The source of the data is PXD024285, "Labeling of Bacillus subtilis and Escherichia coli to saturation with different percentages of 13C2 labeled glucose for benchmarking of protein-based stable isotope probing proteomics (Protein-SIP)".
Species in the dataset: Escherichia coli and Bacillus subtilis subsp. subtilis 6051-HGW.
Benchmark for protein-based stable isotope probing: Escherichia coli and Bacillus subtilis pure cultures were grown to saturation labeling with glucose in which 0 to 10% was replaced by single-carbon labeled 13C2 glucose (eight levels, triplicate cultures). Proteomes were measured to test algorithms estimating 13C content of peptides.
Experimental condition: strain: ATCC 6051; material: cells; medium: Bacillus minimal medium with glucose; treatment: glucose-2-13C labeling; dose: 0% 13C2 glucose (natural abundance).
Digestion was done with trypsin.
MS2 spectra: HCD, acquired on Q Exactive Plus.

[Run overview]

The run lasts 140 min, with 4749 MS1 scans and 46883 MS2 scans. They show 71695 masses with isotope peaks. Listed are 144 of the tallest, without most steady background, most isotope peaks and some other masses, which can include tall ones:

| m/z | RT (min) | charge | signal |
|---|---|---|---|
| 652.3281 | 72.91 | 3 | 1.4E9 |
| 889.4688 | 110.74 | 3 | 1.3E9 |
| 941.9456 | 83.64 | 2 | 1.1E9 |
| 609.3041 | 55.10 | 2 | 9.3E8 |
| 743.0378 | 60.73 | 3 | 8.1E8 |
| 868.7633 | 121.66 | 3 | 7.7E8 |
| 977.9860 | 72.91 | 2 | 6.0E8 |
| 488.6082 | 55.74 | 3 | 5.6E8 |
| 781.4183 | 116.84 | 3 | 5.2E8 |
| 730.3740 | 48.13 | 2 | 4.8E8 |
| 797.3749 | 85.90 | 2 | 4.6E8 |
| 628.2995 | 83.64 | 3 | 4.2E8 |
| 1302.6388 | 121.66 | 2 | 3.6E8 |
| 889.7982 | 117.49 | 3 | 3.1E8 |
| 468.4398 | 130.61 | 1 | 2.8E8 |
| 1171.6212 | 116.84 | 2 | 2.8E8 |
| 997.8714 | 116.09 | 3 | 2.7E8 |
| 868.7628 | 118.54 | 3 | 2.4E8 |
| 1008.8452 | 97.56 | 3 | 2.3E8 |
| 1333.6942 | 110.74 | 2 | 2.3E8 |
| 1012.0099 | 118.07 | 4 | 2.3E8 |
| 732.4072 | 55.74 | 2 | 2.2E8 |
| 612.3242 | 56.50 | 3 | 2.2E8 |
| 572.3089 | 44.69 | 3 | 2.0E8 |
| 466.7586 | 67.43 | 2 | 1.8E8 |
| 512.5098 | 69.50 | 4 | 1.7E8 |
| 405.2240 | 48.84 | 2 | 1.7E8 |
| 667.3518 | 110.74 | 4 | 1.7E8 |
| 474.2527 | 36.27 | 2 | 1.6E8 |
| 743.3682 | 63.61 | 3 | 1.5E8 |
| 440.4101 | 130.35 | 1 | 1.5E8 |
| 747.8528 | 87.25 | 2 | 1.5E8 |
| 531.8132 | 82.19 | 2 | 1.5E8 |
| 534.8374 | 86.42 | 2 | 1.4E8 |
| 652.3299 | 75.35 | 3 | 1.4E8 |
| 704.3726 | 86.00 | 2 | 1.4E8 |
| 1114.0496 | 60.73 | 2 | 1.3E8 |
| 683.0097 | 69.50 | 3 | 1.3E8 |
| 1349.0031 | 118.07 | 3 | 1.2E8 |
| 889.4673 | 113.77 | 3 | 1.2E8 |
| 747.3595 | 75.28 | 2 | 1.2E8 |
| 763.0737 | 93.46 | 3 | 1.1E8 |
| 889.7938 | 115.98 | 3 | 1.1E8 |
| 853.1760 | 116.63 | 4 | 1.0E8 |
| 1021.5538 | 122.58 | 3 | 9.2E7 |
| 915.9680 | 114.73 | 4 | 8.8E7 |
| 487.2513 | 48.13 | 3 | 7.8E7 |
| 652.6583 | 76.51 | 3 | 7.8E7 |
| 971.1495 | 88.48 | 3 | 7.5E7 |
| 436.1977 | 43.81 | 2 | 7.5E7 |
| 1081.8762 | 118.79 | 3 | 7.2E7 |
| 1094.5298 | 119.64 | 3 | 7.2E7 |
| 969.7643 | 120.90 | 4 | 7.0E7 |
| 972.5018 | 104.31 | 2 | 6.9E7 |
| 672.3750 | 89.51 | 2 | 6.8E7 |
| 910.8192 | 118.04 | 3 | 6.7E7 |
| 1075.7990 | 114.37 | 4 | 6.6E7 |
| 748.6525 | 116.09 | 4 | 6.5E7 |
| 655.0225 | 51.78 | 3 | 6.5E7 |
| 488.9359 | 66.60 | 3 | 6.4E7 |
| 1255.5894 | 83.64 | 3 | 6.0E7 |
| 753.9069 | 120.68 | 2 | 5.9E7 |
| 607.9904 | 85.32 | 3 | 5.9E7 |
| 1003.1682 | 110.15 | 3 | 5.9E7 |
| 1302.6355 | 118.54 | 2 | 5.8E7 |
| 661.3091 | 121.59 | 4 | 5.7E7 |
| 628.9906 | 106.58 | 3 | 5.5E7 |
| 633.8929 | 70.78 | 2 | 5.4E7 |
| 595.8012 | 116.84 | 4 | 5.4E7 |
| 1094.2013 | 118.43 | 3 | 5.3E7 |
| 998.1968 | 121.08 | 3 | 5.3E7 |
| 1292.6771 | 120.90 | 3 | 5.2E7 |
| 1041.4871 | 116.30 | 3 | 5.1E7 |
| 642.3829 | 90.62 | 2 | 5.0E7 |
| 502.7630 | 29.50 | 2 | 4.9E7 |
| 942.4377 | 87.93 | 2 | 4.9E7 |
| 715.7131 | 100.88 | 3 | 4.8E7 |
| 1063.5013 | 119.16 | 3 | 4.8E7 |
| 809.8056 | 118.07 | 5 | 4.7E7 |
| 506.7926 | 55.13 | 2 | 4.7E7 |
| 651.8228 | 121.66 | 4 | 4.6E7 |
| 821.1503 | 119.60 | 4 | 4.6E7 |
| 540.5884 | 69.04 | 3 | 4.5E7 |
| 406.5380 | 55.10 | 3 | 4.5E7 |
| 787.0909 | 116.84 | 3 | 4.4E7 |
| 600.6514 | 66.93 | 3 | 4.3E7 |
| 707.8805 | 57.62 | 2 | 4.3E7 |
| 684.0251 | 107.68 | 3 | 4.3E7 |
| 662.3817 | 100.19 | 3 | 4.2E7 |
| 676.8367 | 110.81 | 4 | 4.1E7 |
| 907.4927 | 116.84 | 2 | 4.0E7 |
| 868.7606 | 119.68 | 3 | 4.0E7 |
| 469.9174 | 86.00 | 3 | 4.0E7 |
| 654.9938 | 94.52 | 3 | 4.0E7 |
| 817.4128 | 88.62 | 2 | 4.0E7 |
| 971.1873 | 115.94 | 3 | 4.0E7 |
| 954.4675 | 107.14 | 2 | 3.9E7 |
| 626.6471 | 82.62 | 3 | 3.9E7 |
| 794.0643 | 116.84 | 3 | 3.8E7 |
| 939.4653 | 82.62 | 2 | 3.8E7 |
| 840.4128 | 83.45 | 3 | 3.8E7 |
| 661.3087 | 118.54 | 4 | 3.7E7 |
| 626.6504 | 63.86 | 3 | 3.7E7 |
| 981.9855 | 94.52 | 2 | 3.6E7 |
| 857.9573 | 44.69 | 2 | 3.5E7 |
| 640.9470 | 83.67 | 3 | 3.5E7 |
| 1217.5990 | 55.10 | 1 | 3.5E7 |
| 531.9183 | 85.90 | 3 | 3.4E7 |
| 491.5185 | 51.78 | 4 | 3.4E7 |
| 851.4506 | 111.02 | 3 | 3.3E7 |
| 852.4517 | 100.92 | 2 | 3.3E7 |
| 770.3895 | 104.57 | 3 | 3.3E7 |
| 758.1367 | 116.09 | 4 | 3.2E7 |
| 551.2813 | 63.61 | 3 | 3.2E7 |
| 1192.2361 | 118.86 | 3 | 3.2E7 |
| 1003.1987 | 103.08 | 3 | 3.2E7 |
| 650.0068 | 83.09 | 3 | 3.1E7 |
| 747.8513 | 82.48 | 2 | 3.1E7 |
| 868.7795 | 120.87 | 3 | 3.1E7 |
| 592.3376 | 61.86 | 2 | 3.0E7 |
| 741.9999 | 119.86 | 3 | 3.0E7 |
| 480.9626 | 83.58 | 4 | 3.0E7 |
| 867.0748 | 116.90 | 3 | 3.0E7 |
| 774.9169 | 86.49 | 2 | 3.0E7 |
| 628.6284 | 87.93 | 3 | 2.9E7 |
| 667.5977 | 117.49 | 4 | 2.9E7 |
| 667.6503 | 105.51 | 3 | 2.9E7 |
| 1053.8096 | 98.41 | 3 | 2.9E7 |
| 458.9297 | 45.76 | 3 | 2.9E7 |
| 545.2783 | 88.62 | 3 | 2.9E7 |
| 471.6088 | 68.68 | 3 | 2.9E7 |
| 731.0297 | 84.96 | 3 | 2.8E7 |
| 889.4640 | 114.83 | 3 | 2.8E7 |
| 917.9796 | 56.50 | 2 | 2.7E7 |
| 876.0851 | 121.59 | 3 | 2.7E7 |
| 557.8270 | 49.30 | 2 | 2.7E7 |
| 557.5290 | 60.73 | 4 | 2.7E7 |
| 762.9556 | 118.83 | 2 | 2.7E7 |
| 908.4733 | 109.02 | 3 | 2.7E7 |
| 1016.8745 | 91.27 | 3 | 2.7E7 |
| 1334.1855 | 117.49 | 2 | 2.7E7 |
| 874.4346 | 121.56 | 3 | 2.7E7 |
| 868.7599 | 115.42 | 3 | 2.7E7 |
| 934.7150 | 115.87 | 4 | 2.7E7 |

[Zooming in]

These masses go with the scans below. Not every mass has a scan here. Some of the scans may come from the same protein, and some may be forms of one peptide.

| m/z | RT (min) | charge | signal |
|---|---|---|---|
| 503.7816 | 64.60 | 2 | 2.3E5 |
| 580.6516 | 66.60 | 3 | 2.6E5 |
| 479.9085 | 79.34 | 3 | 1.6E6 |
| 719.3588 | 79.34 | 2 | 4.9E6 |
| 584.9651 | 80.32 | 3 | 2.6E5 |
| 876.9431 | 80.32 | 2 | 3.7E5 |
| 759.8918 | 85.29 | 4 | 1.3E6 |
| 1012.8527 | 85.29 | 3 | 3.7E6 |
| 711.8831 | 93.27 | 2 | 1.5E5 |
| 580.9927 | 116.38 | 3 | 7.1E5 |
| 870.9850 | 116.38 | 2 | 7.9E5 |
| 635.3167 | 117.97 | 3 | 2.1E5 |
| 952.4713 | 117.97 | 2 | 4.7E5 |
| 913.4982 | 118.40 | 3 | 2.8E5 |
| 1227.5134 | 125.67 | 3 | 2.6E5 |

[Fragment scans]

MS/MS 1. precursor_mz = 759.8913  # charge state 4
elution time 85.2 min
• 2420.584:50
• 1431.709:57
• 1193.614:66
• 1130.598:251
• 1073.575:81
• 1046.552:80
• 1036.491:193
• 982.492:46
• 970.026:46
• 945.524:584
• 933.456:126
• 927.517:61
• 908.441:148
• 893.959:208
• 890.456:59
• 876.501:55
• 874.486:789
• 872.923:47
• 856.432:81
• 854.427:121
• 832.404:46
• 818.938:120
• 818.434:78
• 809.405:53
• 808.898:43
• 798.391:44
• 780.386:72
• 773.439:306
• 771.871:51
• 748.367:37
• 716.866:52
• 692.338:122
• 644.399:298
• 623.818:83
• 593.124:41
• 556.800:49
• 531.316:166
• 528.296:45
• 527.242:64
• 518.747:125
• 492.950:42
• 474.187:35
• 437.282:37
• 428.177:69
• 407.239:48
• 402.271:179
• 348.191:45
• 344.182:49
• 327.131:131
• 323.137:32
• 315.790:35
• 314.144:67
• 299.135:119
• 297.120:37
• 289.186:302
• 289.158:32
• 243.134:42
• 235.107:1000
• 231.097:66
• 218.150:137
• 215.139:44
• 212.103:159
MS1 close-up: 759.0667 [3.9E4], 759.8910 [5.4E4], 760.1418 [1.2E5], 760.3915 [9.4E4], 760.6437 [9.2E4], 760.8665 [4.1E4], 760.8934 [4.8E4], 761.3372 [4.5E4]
Plausible peptides:
#1 YALPNSEVMIHQPLGGAQGQATEIEIAAK (firm)
Source protein: ATP-dependent Clp protease proteolytic subunit (clpP, P80244)
Fragment annotation: internal PN 212.103 | internal EI-CO 215.139 | y(2) 218.150 | internal TE 231.097 | b(2) 235.107 | internal EI 243.134 | y(3) 289.186 | internal PNS 299.135 | internal QGQ 314.144 | internal TEI 344.182 | b(3) 348.191 | y(4) 402.271 | internal PNSE 428.177 | internal PNSEV 527.242 | y(5) 531.316 | y(11)-H2O++ 556.800 | y(6) 644.399 | b(12)++ 692.338 | y(7) 773.439 | y(17)-H2O++ 818.434 | y(17)-H2O++ M+1 818.938 | b(16)++ 854.427 | y(8) 874.486 | y(9)-H2O 927.517 | y(9) 945.524 | b(19)++ 982.492 | y(10) 1073.575 | y(11) 1130.598

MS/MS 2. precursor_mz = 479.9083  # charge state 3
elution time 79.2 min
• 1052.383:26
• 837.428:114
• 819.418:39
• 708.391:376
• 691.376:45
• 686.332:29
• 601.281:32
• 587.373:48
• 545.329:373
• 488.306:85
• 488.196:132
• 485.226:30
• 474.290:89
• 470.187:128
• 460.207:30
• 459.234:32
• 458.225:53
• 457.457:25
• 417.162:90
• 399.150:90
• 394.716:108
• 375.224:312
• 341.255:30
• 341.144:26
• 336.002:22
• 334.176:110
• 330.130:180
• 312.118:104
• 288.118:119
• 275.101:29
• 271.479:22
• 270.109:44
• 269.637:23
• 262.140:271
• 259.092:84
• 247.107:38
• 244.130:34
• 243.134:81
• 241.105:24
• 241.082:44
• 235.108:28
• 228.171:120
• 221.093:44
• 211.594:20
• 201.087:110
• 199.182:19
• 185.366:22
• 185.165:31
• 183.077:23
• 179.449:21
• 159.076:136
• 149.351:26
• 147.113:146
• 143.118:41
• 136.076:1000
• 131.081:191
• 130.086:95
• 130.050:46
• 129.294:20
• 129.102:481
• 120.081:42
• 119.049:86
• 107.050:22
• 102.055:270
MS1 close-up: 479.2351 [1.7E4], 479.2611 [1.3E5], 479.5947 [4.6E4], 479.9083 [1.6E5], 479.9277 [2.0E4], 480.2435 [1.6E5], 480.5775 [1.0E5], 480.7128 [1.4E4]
Plausible peptides:
#1 SAEEALEYGLIDK (firm)
Source protein: ATP-dependent Clp protease proteolytic subunit (clpP, P80244)
Fragment annotation: imm(E) 102.055 | y(1)-H2O 129.102 | y(1)-NH3 130.086 | a(2) 131.081 | imm(Y) 136.076 | y(1) 147.113 | b(2) 159.076 | internal AE-H2O 183.077 | internal AE 201.087 | internal YG 221.093 | internal EE-H2O 241.082 | internal LE 243.134 | y(2)-H2O 244.130 | internal EE 259.092 | y(2) 262.140 | b(3)-H2O 270.109 | b(3) 288.118 | internal AEE-H2O 312.118 | internal AEE 330.130 | internal YGL 334.176 | y(3) 375.224 | b(4)-H2O 399.150 | b(4) 417.162 | b(5)-H2O 470.187 | b(5) 488.196 | y(4) 488.306 | y(5) 545.329 | b(6) 601.281 | y(6) 708.391 | y(7)-H2O 819.418 | y(7) 837.428

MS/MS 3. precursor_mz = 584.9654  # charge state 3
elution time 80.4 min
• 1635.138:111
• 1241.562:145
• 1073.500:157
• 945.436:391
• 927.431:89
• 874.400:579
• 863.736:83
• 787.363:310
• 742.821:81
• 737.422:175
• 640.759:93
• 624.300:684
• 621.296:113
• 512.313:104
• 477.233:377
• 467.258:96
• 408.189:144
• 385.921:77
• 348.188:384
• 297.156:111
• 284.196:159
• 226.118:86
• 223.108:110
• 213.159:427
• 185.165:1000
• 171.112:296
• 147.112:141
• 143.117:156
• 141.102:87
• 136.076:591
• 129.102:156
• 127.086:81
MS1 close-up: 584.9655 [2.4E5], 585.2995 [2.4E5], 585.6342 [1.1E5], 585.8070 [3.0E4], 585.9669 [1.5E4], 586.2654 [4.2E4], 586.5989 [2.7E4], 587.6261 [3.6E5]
Plausible peptides:
#1 VIAVEPAGAASYFESNK (firm)
Source protein: L-threonine dehydratase biosynthetic IlvA (ilvA, P37946)
Fragment annotation: y(1)-H2O 129.102 | imm(Y) 136.076 | internal AV-CO 143.117 | y(1) 147.112 | internal AV 171.112 | a(2) 185.165 | b(2) 213.159 | internal PAG 226.118 | b(3) 284.196 | internal PAGA 297.156 | y(3) 348.188 | y(4) 477.233 | b(5) 512.313 | y(12)++ 621.296 | y(5) 624.300 | b(8) 737.422 | y(6) 787.363 | y(7) 874.400 | y(8)-H2O 927.431 | y(8) 945.436 | y(10) 1073.500 | y(12) 1241.562

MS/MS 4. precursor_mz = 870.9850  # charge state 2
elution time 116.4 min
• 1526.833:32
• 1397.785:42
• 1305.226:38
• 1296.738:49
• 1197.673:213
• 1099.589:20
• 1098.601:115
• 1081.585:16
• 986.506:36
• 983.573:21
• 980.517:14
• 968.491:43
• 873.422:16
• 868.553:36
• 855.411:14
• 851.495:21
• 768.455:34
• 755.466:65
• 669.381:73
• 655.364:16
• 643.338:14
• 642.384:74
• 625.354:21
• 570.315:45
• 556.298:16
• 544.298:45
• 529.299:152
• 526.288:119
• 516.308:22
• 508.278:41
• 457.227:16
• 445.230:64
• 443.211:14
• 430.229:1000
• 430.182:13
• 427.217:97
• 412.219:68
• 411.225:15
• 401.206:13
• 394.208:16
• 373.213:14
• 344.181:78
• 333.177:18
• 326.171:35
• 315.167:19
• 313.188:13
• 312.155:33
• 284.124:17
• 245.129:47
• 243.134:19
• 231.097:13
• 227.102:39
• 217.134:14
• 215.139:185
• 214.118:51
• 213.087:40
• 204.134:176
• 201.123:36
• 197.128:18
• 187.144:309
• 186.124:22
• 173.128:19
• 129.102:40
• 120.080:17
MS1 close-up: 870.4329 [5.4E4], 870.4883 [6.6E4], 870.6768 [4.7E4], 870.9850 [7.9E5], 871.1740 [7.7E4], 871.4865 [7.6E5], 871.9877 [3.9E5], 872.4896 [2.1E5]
Plausible peptides:
#1 TLETVVDDILLVPEGK (firm)
Source protein: L-threonine dehydratase biosynthetic IlvA (ilvA, P37946)
Fragment annotation: y(1)-H2O 129.102 | internal TV-CO 173.128 | y(2)-H2O 186.124 | a(2) 187.144 | b(2)-H2O 197.128 | internal TV 201.123 | y(2) 204.134 | internal ET-H2O 213.087 | b(2) 215.139 | internal PE 227.102 | internal ET 231.097 | internal LE 243.134 | internal PEG 284.124 | y(3)-H2O 315.167 | b(3)-H2O 326.171 | y(3) 333.177 | b(3) 344.181 | y(4)-H2O 412.219 | b(4)-H2O 427.217 | y(4) 430.229 | internal VDDI 443.211 | b(4) 445.230 | internal DDIL 457.227 | b(5)-H2O 526.288 | y(5) 529.299 | b(5) 544.298 | b(6)-H2O 625.354 | y(6) 642.384 | y(7) 755.466 | b(8)-H2O 855.411 | y(8) 868.553 | b(8) 873.422 | b(9)-H2O 968.491 | y(9) 983.573 | b(9) 986.506 | b(10)-H2O 1081.585 | y(10) 1098.601 | b(10) 1099.589 | y(11) 1197.673 | y(12) 1296.738 | y(13) 1397.785 | y(14) 1526.833

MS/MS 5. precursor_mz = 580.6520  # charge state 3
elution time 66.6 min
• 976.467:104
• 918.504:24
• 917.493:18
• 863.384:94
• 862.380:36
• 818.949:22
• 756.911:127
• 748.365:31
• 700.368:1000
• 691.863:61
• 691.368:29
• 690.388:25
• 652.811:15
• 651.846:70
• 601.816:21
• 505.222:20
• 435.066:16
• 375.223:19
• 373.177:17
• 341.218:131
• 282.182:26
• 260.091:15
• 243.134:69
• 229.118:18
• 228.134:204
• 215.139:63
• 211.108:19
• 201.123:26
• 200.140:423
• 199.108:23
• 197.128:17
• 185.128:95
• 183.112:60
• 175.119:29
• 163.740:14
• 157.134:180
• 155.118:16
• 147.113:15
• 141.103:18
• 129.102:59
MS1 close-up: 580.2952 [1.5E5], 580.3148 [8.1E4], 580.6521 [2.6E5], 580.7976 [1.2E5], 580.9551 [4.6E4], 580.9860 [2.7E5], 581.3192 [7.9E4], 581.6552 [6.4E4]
Plausible peptides:
#1 NLIPTVIEQTNRGER (good)
Source protein: ATP-dependent Clp protease proteolytic subunit (clpP, P80244)
Fragment annotation: y(1) 175.119 | internal TV-H2O 183.112 | internal PT 199.108 | a(2) 200.140 | internal TV 201.123 | b(2)-NH3 211.108 | internal IE-CO 215.139 | b(2) 228.134 | internal IE 243.134 | b(3) 341.218 | y(11)++ 651.846 | b(12)++ 690.388 | y(12)-H2O++ 691.368 | y(12)++ 700.368 | y(13)++ 756.911

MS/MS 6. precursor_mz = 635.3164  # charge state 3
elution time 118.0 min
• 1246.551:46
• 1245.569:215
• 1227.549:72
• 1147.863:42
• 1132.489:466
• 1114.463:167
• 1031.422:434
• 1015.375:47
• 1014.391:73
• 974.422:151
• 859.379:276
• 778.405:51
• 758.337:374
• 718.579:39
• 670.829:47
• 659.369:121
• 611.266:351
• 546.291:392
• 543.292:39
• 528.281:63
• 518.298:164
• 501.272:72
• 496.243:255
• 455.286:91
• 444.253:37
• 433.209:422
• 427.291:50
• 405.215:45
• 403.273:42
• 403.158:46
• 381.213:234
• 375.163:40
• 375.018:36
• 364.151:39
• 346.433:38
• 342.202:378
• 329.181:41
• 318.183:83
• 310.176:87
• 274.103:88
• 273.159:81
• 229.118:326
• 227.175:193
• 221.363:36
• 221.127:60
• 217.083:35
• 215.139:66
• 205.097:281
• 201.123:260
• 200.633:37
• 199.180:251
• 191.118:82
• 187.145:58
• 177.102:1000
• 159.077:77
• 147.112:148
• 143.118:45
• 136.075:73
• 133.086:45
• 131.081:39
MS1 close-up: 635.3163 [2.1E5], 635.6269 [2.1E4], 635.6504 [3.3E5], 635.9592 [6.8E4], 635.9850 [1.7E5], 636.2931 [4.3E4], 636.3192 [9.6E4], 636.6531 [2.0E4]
Plausible peptides:
#1 GFIDIILTGDTFDDAYK (firm)
Source protein: a variant or close relative of L-threonine dehydratase biosynthetic IlvA (ilvA, P37946)
Fragment annotation: internal TG-CO 131.081 | imm(Y) 136.075 | y(1) 147.112 | internal TG 159.077 | a(2) 177.102 | internal LT-CO 187.145 | internal II-CO 199.180 | internal ID-CO 201.123 | b(2) 205.097 | internal LT 215.139 | internal DT 217.083 | internal II 227.175 | internal ID 229.118 | internal TGD 274.103 | y(2) 310.176 | b(3) 318.183 | internal IDI 342.202 | internal DTF 364.151 | y(3) 381.213 | a(4) 405.215 | b(4) 433.209 | internal IDII 455.286 | y(4) 496.243 | a(5) 518.298 | b(5)-H2O 528.281 | b(5) 546.291 | y(5) 611.266 | b(6) 659.369 | y(12)-H2O++ 670.829 | y(6) 758.337 | y(7) 859.379 | y(8) 974.422 | y(9)-NH3 1014.391 | y(9) 1031.422 | y(10)-H2O 1114.463 | y(10) 1132.489 | y(11)-H2O 1227.549 | y(11) 1245.569

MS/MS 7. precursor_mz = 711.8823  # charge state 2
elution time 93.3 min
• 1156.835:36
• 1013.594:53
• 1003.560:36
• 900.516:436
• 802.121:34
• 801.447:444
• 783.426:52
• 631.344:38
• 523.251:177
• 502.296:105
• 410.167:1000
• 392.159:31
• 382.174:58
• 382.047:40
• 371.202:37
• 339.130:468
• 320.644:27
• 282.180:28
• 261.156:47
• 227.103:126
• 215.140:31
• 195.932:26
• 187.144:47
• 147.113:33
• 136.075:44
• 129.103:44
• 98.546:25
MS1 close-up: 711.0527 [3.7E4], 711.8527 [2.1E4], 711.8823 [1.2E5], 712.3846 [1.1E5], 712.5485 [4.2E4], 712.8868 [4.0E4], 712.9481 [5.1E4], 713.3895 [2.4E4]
Plausible peptides:
#1 SN(-17.03)GPALVGIELQNK (fair)
Source protein: L-threonine dehydratase biosynthetic IlvA (ilvA, P37946), if the peptide is right
Fragment annotation: y(1)-H2O 129.103 | y(1) 147.113 | y(2) 261.156 | internal PAL 282.180 | b(4) 339.130 | y(3)-H2O 371.202 | a(5) 382.174 | b(5)-H2O 392.159 | b(5) 410.167 | y(4) 502.296 | b(6) 523.251 | y(5) 631.344 | y(7) 801.447 | y(8) 900.516 | y(9) 1013.594

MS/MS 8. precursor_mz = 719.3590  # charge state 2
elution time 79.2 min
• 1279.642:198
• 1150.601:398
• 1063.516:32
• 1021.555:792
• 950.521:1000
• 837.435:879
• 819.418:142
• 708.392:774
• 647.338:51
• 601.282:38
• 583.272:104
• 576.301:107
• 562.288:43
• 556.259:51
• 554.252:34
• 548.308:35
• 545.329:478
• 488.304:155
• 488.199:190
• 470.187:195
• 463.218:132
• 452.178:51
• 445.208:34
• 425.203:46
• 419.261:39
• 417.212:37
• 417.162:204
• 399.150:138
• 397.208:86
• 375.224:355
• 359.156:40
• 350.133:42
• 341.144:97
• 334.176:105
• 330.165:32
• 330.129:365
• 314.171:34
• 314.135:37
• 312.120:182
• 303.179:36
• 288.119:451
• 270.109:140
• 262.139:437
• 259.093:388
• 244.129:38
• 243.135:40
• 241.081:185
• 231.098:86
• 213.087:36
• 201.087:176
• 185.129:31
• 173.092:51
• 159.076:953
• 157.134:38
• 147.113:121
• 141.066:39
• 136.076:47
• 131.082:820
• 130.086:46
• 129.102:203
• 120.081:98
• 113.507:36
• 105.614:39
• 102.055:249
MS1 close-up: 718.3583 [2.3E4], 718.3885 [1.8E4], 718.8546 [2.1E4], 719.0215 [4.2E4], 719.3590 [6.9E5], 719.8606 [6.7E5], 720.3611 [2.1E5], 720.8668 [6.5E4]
Same neutral mass as scan 2, at another charge and at about the same time. Shared peaks include that scan's b(6), y(1), y(2), y(3), y(4), y(5), y(6) and y(7).
Plausible peptides:
#1 SAEEALEYGLIDK (firm)
Source protein: ATP-dependent Clp protease proteolytic subunit (clpP, P80244)
Fragment annotation: imm(E) 102.055 | y(1)-H2O 129.102 | y(1)-NH3 130.086 | a(2) 131.082 | imm(Y) 136.076 | b(2)-H2O 141.066 | y(1) 147.113 | internal AL-CO 157.134 | b(2) 159.076 | internal AE-CO 173.092 | internal AL 185.129 | internal AE 201.087 | internal EE-CO 231.098 | internal EE-H2O 241.081 | internal LE 243.135 | y(2)-H2O 244.129 | internal EE 259.093 | y(2) 262.139 | b(3)-H2O 270.109 | b(3) 288.119 | internal AEE-H2O 312.120 | internal EAL 314.171 | internal AEE 330.129 | internal YGL 334.176 | internal EYG 350.133 | y(3) 375.224 | b(4)-H2O 399.150 | b(4) 417.162 | internal LEYG 463.218 | b(5)-H2O 470.187 | b(5) 488.199 | y(4) 488.304 | y(5) 545.329 | b(6)-H2O 583.272 | b(6) 601.282 | y(6) 708.392 | y(7)-H2O 819.418 | y(7) 837.435 | y(8) 950.521 | y(9) 1021.555 | y(10) 1150.601 | y(11) 1279.642

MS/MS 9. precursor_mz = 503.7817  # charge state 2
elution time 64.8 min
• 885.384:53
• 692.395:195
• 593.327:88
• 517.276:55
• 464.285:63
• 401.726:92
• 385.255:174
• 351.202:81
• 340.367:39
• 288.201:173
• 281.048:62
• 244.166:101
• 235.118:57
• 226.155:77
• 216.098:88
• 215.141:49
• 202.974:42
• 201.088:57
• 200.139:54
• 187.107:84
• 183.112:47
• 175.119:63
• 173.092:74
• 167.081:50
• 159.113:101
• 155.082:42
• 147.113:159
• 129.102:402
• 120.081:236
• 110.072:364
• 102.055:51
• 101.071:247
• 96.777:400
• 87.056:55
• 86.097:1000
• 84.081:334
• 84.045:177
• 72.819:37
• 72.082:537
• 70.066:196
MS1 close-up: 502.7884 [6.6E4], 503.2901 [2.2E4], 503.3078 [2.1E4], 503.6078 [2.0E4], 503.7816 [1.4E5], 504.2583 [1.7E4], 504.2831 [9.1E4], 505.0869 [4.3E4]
Plausible peptides:
#1 VSQVELFGK (firm)
Source protein: L-threonine dehydratase biosynthetic IlvA (ilvA, P37946)
Fragment annotation: imm(V) 72.082 | imm(E-H2O) 84.045 | imm(K-NH3) 84.081 | imm(L/I) 86.097 | imm(Q) 101.071 | imm(E) 102.055 | imm(F) 120.081 | y(1)-H2O 129.102 | y(1) 147.113 | a(2) 159.113 | b(2) 187.107 | internal SQ 216.098 | y(3) 351.202 | y(7)-H2O++ 401.726 | y(4) 464.285 | y(5) 593.327 | y(6) 692.395

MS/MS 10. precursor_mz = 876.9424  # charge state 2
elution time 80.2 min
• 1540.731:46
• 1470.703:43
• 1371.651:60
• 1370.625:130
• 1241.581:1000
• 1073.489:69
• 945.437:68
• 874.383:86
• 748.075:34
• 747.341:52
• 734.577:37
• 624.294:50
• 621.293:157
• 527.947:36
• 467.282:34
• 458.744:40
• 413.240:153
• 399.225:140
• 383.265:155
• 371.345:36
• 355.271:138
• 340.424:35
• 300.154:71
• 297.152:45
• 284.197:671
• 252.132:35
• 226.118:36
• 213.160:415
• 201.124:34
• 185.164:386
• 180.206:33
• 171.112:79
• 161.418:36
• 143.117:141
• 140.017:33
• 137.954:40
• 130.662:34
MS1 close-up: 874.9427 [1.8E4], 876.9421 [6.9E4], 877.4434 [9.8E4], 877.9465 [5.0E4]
The same neutral mass as scan 3, at another charge and at about the same time. Shared peaks include scan 3's b(2), b(3), y(5), y(8), y(10), y(12) and y(12)++.
Plausible peptides:
#1 VIAVEPAGAASYFESNK (firm)
Source protein: L-threonine dehydratase biosynthetic IlvA (ilvA, P37946)
Fragment annotation: internal AV-CO 143.117 | internal AV 171.112 | a(2) 185.164 | b(2) 213.160 | internal PAG 226.118 | b(3) 284.197 | internal AVE 300.154 | a(4) 355.271 | b(4) 383.265 | internal IAVE 413.240 | y(12)++ 621.293 | y(5) 624.294 | y(8) 945.437 | y(10) 1073.489 | y(12) 1241.581 | y(13) 1370.625 | y(15) 1540.731

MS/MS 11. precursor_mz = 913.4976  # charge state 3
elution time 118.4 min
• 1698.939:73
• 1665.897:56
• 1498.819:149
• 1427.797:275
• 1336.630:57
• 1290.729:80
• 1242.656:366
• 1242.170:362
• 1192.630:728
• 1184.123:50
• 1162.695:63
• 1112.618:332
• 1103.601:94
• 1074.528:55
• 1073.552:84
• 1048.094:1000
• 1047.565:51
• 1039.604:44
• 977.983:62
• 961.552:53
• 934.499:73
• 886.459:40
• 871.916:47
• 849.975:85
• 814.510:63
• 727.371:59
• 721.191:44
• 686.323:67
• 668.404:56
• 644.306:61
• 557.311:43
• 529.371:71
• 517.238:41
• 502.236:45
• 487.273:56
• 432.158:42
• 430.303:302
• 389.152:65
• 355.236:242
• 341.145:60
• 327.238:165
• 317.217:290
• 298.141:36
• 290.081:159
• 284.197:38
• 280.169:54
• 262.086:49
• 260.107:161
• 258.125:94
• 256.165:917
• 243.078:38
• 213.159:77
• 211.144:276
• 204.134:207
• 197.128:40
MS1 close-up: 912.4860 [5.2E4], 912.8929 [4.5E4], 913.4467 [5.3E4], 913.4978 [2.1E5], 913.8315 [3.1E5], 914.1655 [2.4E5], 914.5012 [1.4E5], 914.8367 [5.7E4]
Plausible peptides:
#1 AAIVC(+57.02)EPSLVSLAHELSFGDLVLLGK (firm)
Source protein: Ribonuclease 3 (rnc, P51833)
Fragment annotation: y(2) 204.134 | internal IV 213.159 | b(3) 256.165 | internal VC(+57.02) 260.107 | internal C(+57.02)E-CO 262.086 | internal AIV 284.197 | internal C(+57.02)E 290.081 | y(3) 317.217 | a(4) 327.238 | b(4) 355.236 | internal VC(+57.02)E 389.152 | y(4) 430.303 | internal IVC(+57.02)E 502.236 | y(5) 529.371 | b(6) 644.306 | y(8) 814.510 | y(16)++ 849.975 | y(20)++ 1048.094 | y(21)-H2O++ 1103.601 | y(21)++ 1112.618 | y(22)-NH3++ 1184.123 | y(22)++ 1192.630 | y(23)++ 1242.170 | y(12) 1290.729 | y(13) 1427.797 | y(14) 1498.819 | y(16) 1698.939

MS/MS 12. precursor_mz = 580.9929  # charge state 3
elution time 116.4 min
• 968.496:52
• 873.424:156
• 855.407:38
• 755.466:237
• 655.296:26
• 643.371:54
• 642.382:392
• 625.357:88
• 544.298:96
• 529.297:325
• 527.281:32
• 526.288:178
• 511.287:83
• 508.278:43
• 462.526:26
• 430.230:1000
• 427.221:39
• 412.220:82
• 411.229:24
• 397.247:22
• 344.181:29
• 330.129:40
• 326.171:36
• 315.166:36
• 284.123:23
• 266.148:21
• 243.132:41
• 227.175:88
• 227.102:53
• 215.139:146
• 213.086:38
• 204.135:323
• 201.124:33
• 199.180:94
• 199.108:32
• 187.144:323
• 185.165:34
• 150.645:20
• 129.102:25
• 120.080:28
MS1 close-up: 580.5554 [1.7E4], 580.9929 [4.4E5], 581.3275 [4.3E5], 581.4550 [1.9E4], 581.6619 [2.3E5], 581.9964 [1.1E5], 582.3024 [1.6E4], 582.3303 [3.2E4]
The same neutral mass as scan 4, at another charge and at about the same time. Shared peaks include scan 4's b(3), b(5), b(8), y(2), y(4), y(5), y(6) and y(7).
Plausible peptides:
#1 TLETVVDDILLVPEGK (firm)
Source protein: L-threonine dehydratase biosynthetic IlvA (ilvA, P37946)
Fragment annotation: y(1)-H2O 129.102 | a(2) 187.144 | internal PE-CO 199.108 | internal IL-CO 199.180 | internal TV 201.124 | y(2) 204.135 | b(2) 215.139 | internal PE 227.102 | internal IL 227.175 | internal LE 243.132 | internal PEG 284.123 | y(3)-H2O 315.166 | b(3)-H2O 326.171 | internal VDD 330.129 | b(3) 344.181 | y(4)-H2O 412.220 | b(4)-H2O 427.221 | y(4) 430.230 | y(5)-H2O 511.287 | b(5)-H2O 526.288 | y(5) 529.297 | b(5) 544.298 | b(6)-H2O 625.357 | y(6) 642.382 | b(6) 643.371 | y(7) 755.466 | b(8)-H2O 855.407 | b(8) 873.424 | b(9)-H2O 968.496

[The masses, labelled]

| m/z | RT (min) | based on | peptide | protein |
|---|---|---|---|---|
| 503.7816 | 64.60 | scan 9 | VSQVELFGK | ilvA |
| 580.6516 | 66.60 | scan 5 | NLIPTVIEQTNRGER | clpP |
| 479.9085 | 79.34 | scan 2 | SAEEALEYGLIDK | clpP |
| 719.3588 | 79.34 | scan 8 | SAEEALEYGLIDK | clpP |
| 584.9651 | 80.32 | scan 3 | VIAVEPAGAASYFESNK | ilvA |
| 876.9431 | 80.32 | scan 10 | VIAVEPAGAASYFESNK | ilvA |
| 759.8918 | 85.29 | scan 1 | YALPNSEVMIHQPLGGAQGQATEIEIAAK | clpP |
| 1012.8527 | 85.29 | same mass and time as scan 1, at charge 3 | YALPNSEVMIHQPLGGAQGQATEIEIAAK | clpP |
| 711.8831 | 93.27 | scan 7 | SN(-17.03)GPALVGIELQNK (uncertain) | ilvA, if the peptide is right |
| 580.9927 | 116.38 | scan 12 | TLETVVDDILLVPEGK | ilvA |
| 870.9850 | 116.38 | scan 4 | TLETVVDDILLVPEGK | ilvA |
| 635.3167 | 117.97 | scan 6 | GFIDIILTGDTFDDAYK | a variant or close relative of ilvA |
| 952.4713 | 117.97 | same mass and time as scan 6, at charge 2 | GFIDIILTGDTFDDAYK | a variant or close relative of ilvA |
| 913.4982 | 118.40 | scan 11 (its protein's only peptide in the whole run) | AAIVC(+57.02)EPSLVSLAHELSFGDLVLLGK | rnc (rests on one peptide) |
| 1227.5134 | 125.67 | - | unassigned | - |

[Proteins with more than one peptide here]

- Scans 1, 2, 5 and 8: 3 peptides of ATP-dependent Clp protease proteolytic subunit (clpP, P80244). These scans cover residues 2-16, 113-141 and 176-188 of its 197 residues.
- Scans 3, 4, 6, 9, 10 and 12: 4 peptides of L-threonine dehydratase biosynthetic IlvA (ilvA, P37946) or of its close relatives. Scan 7 may belong here too.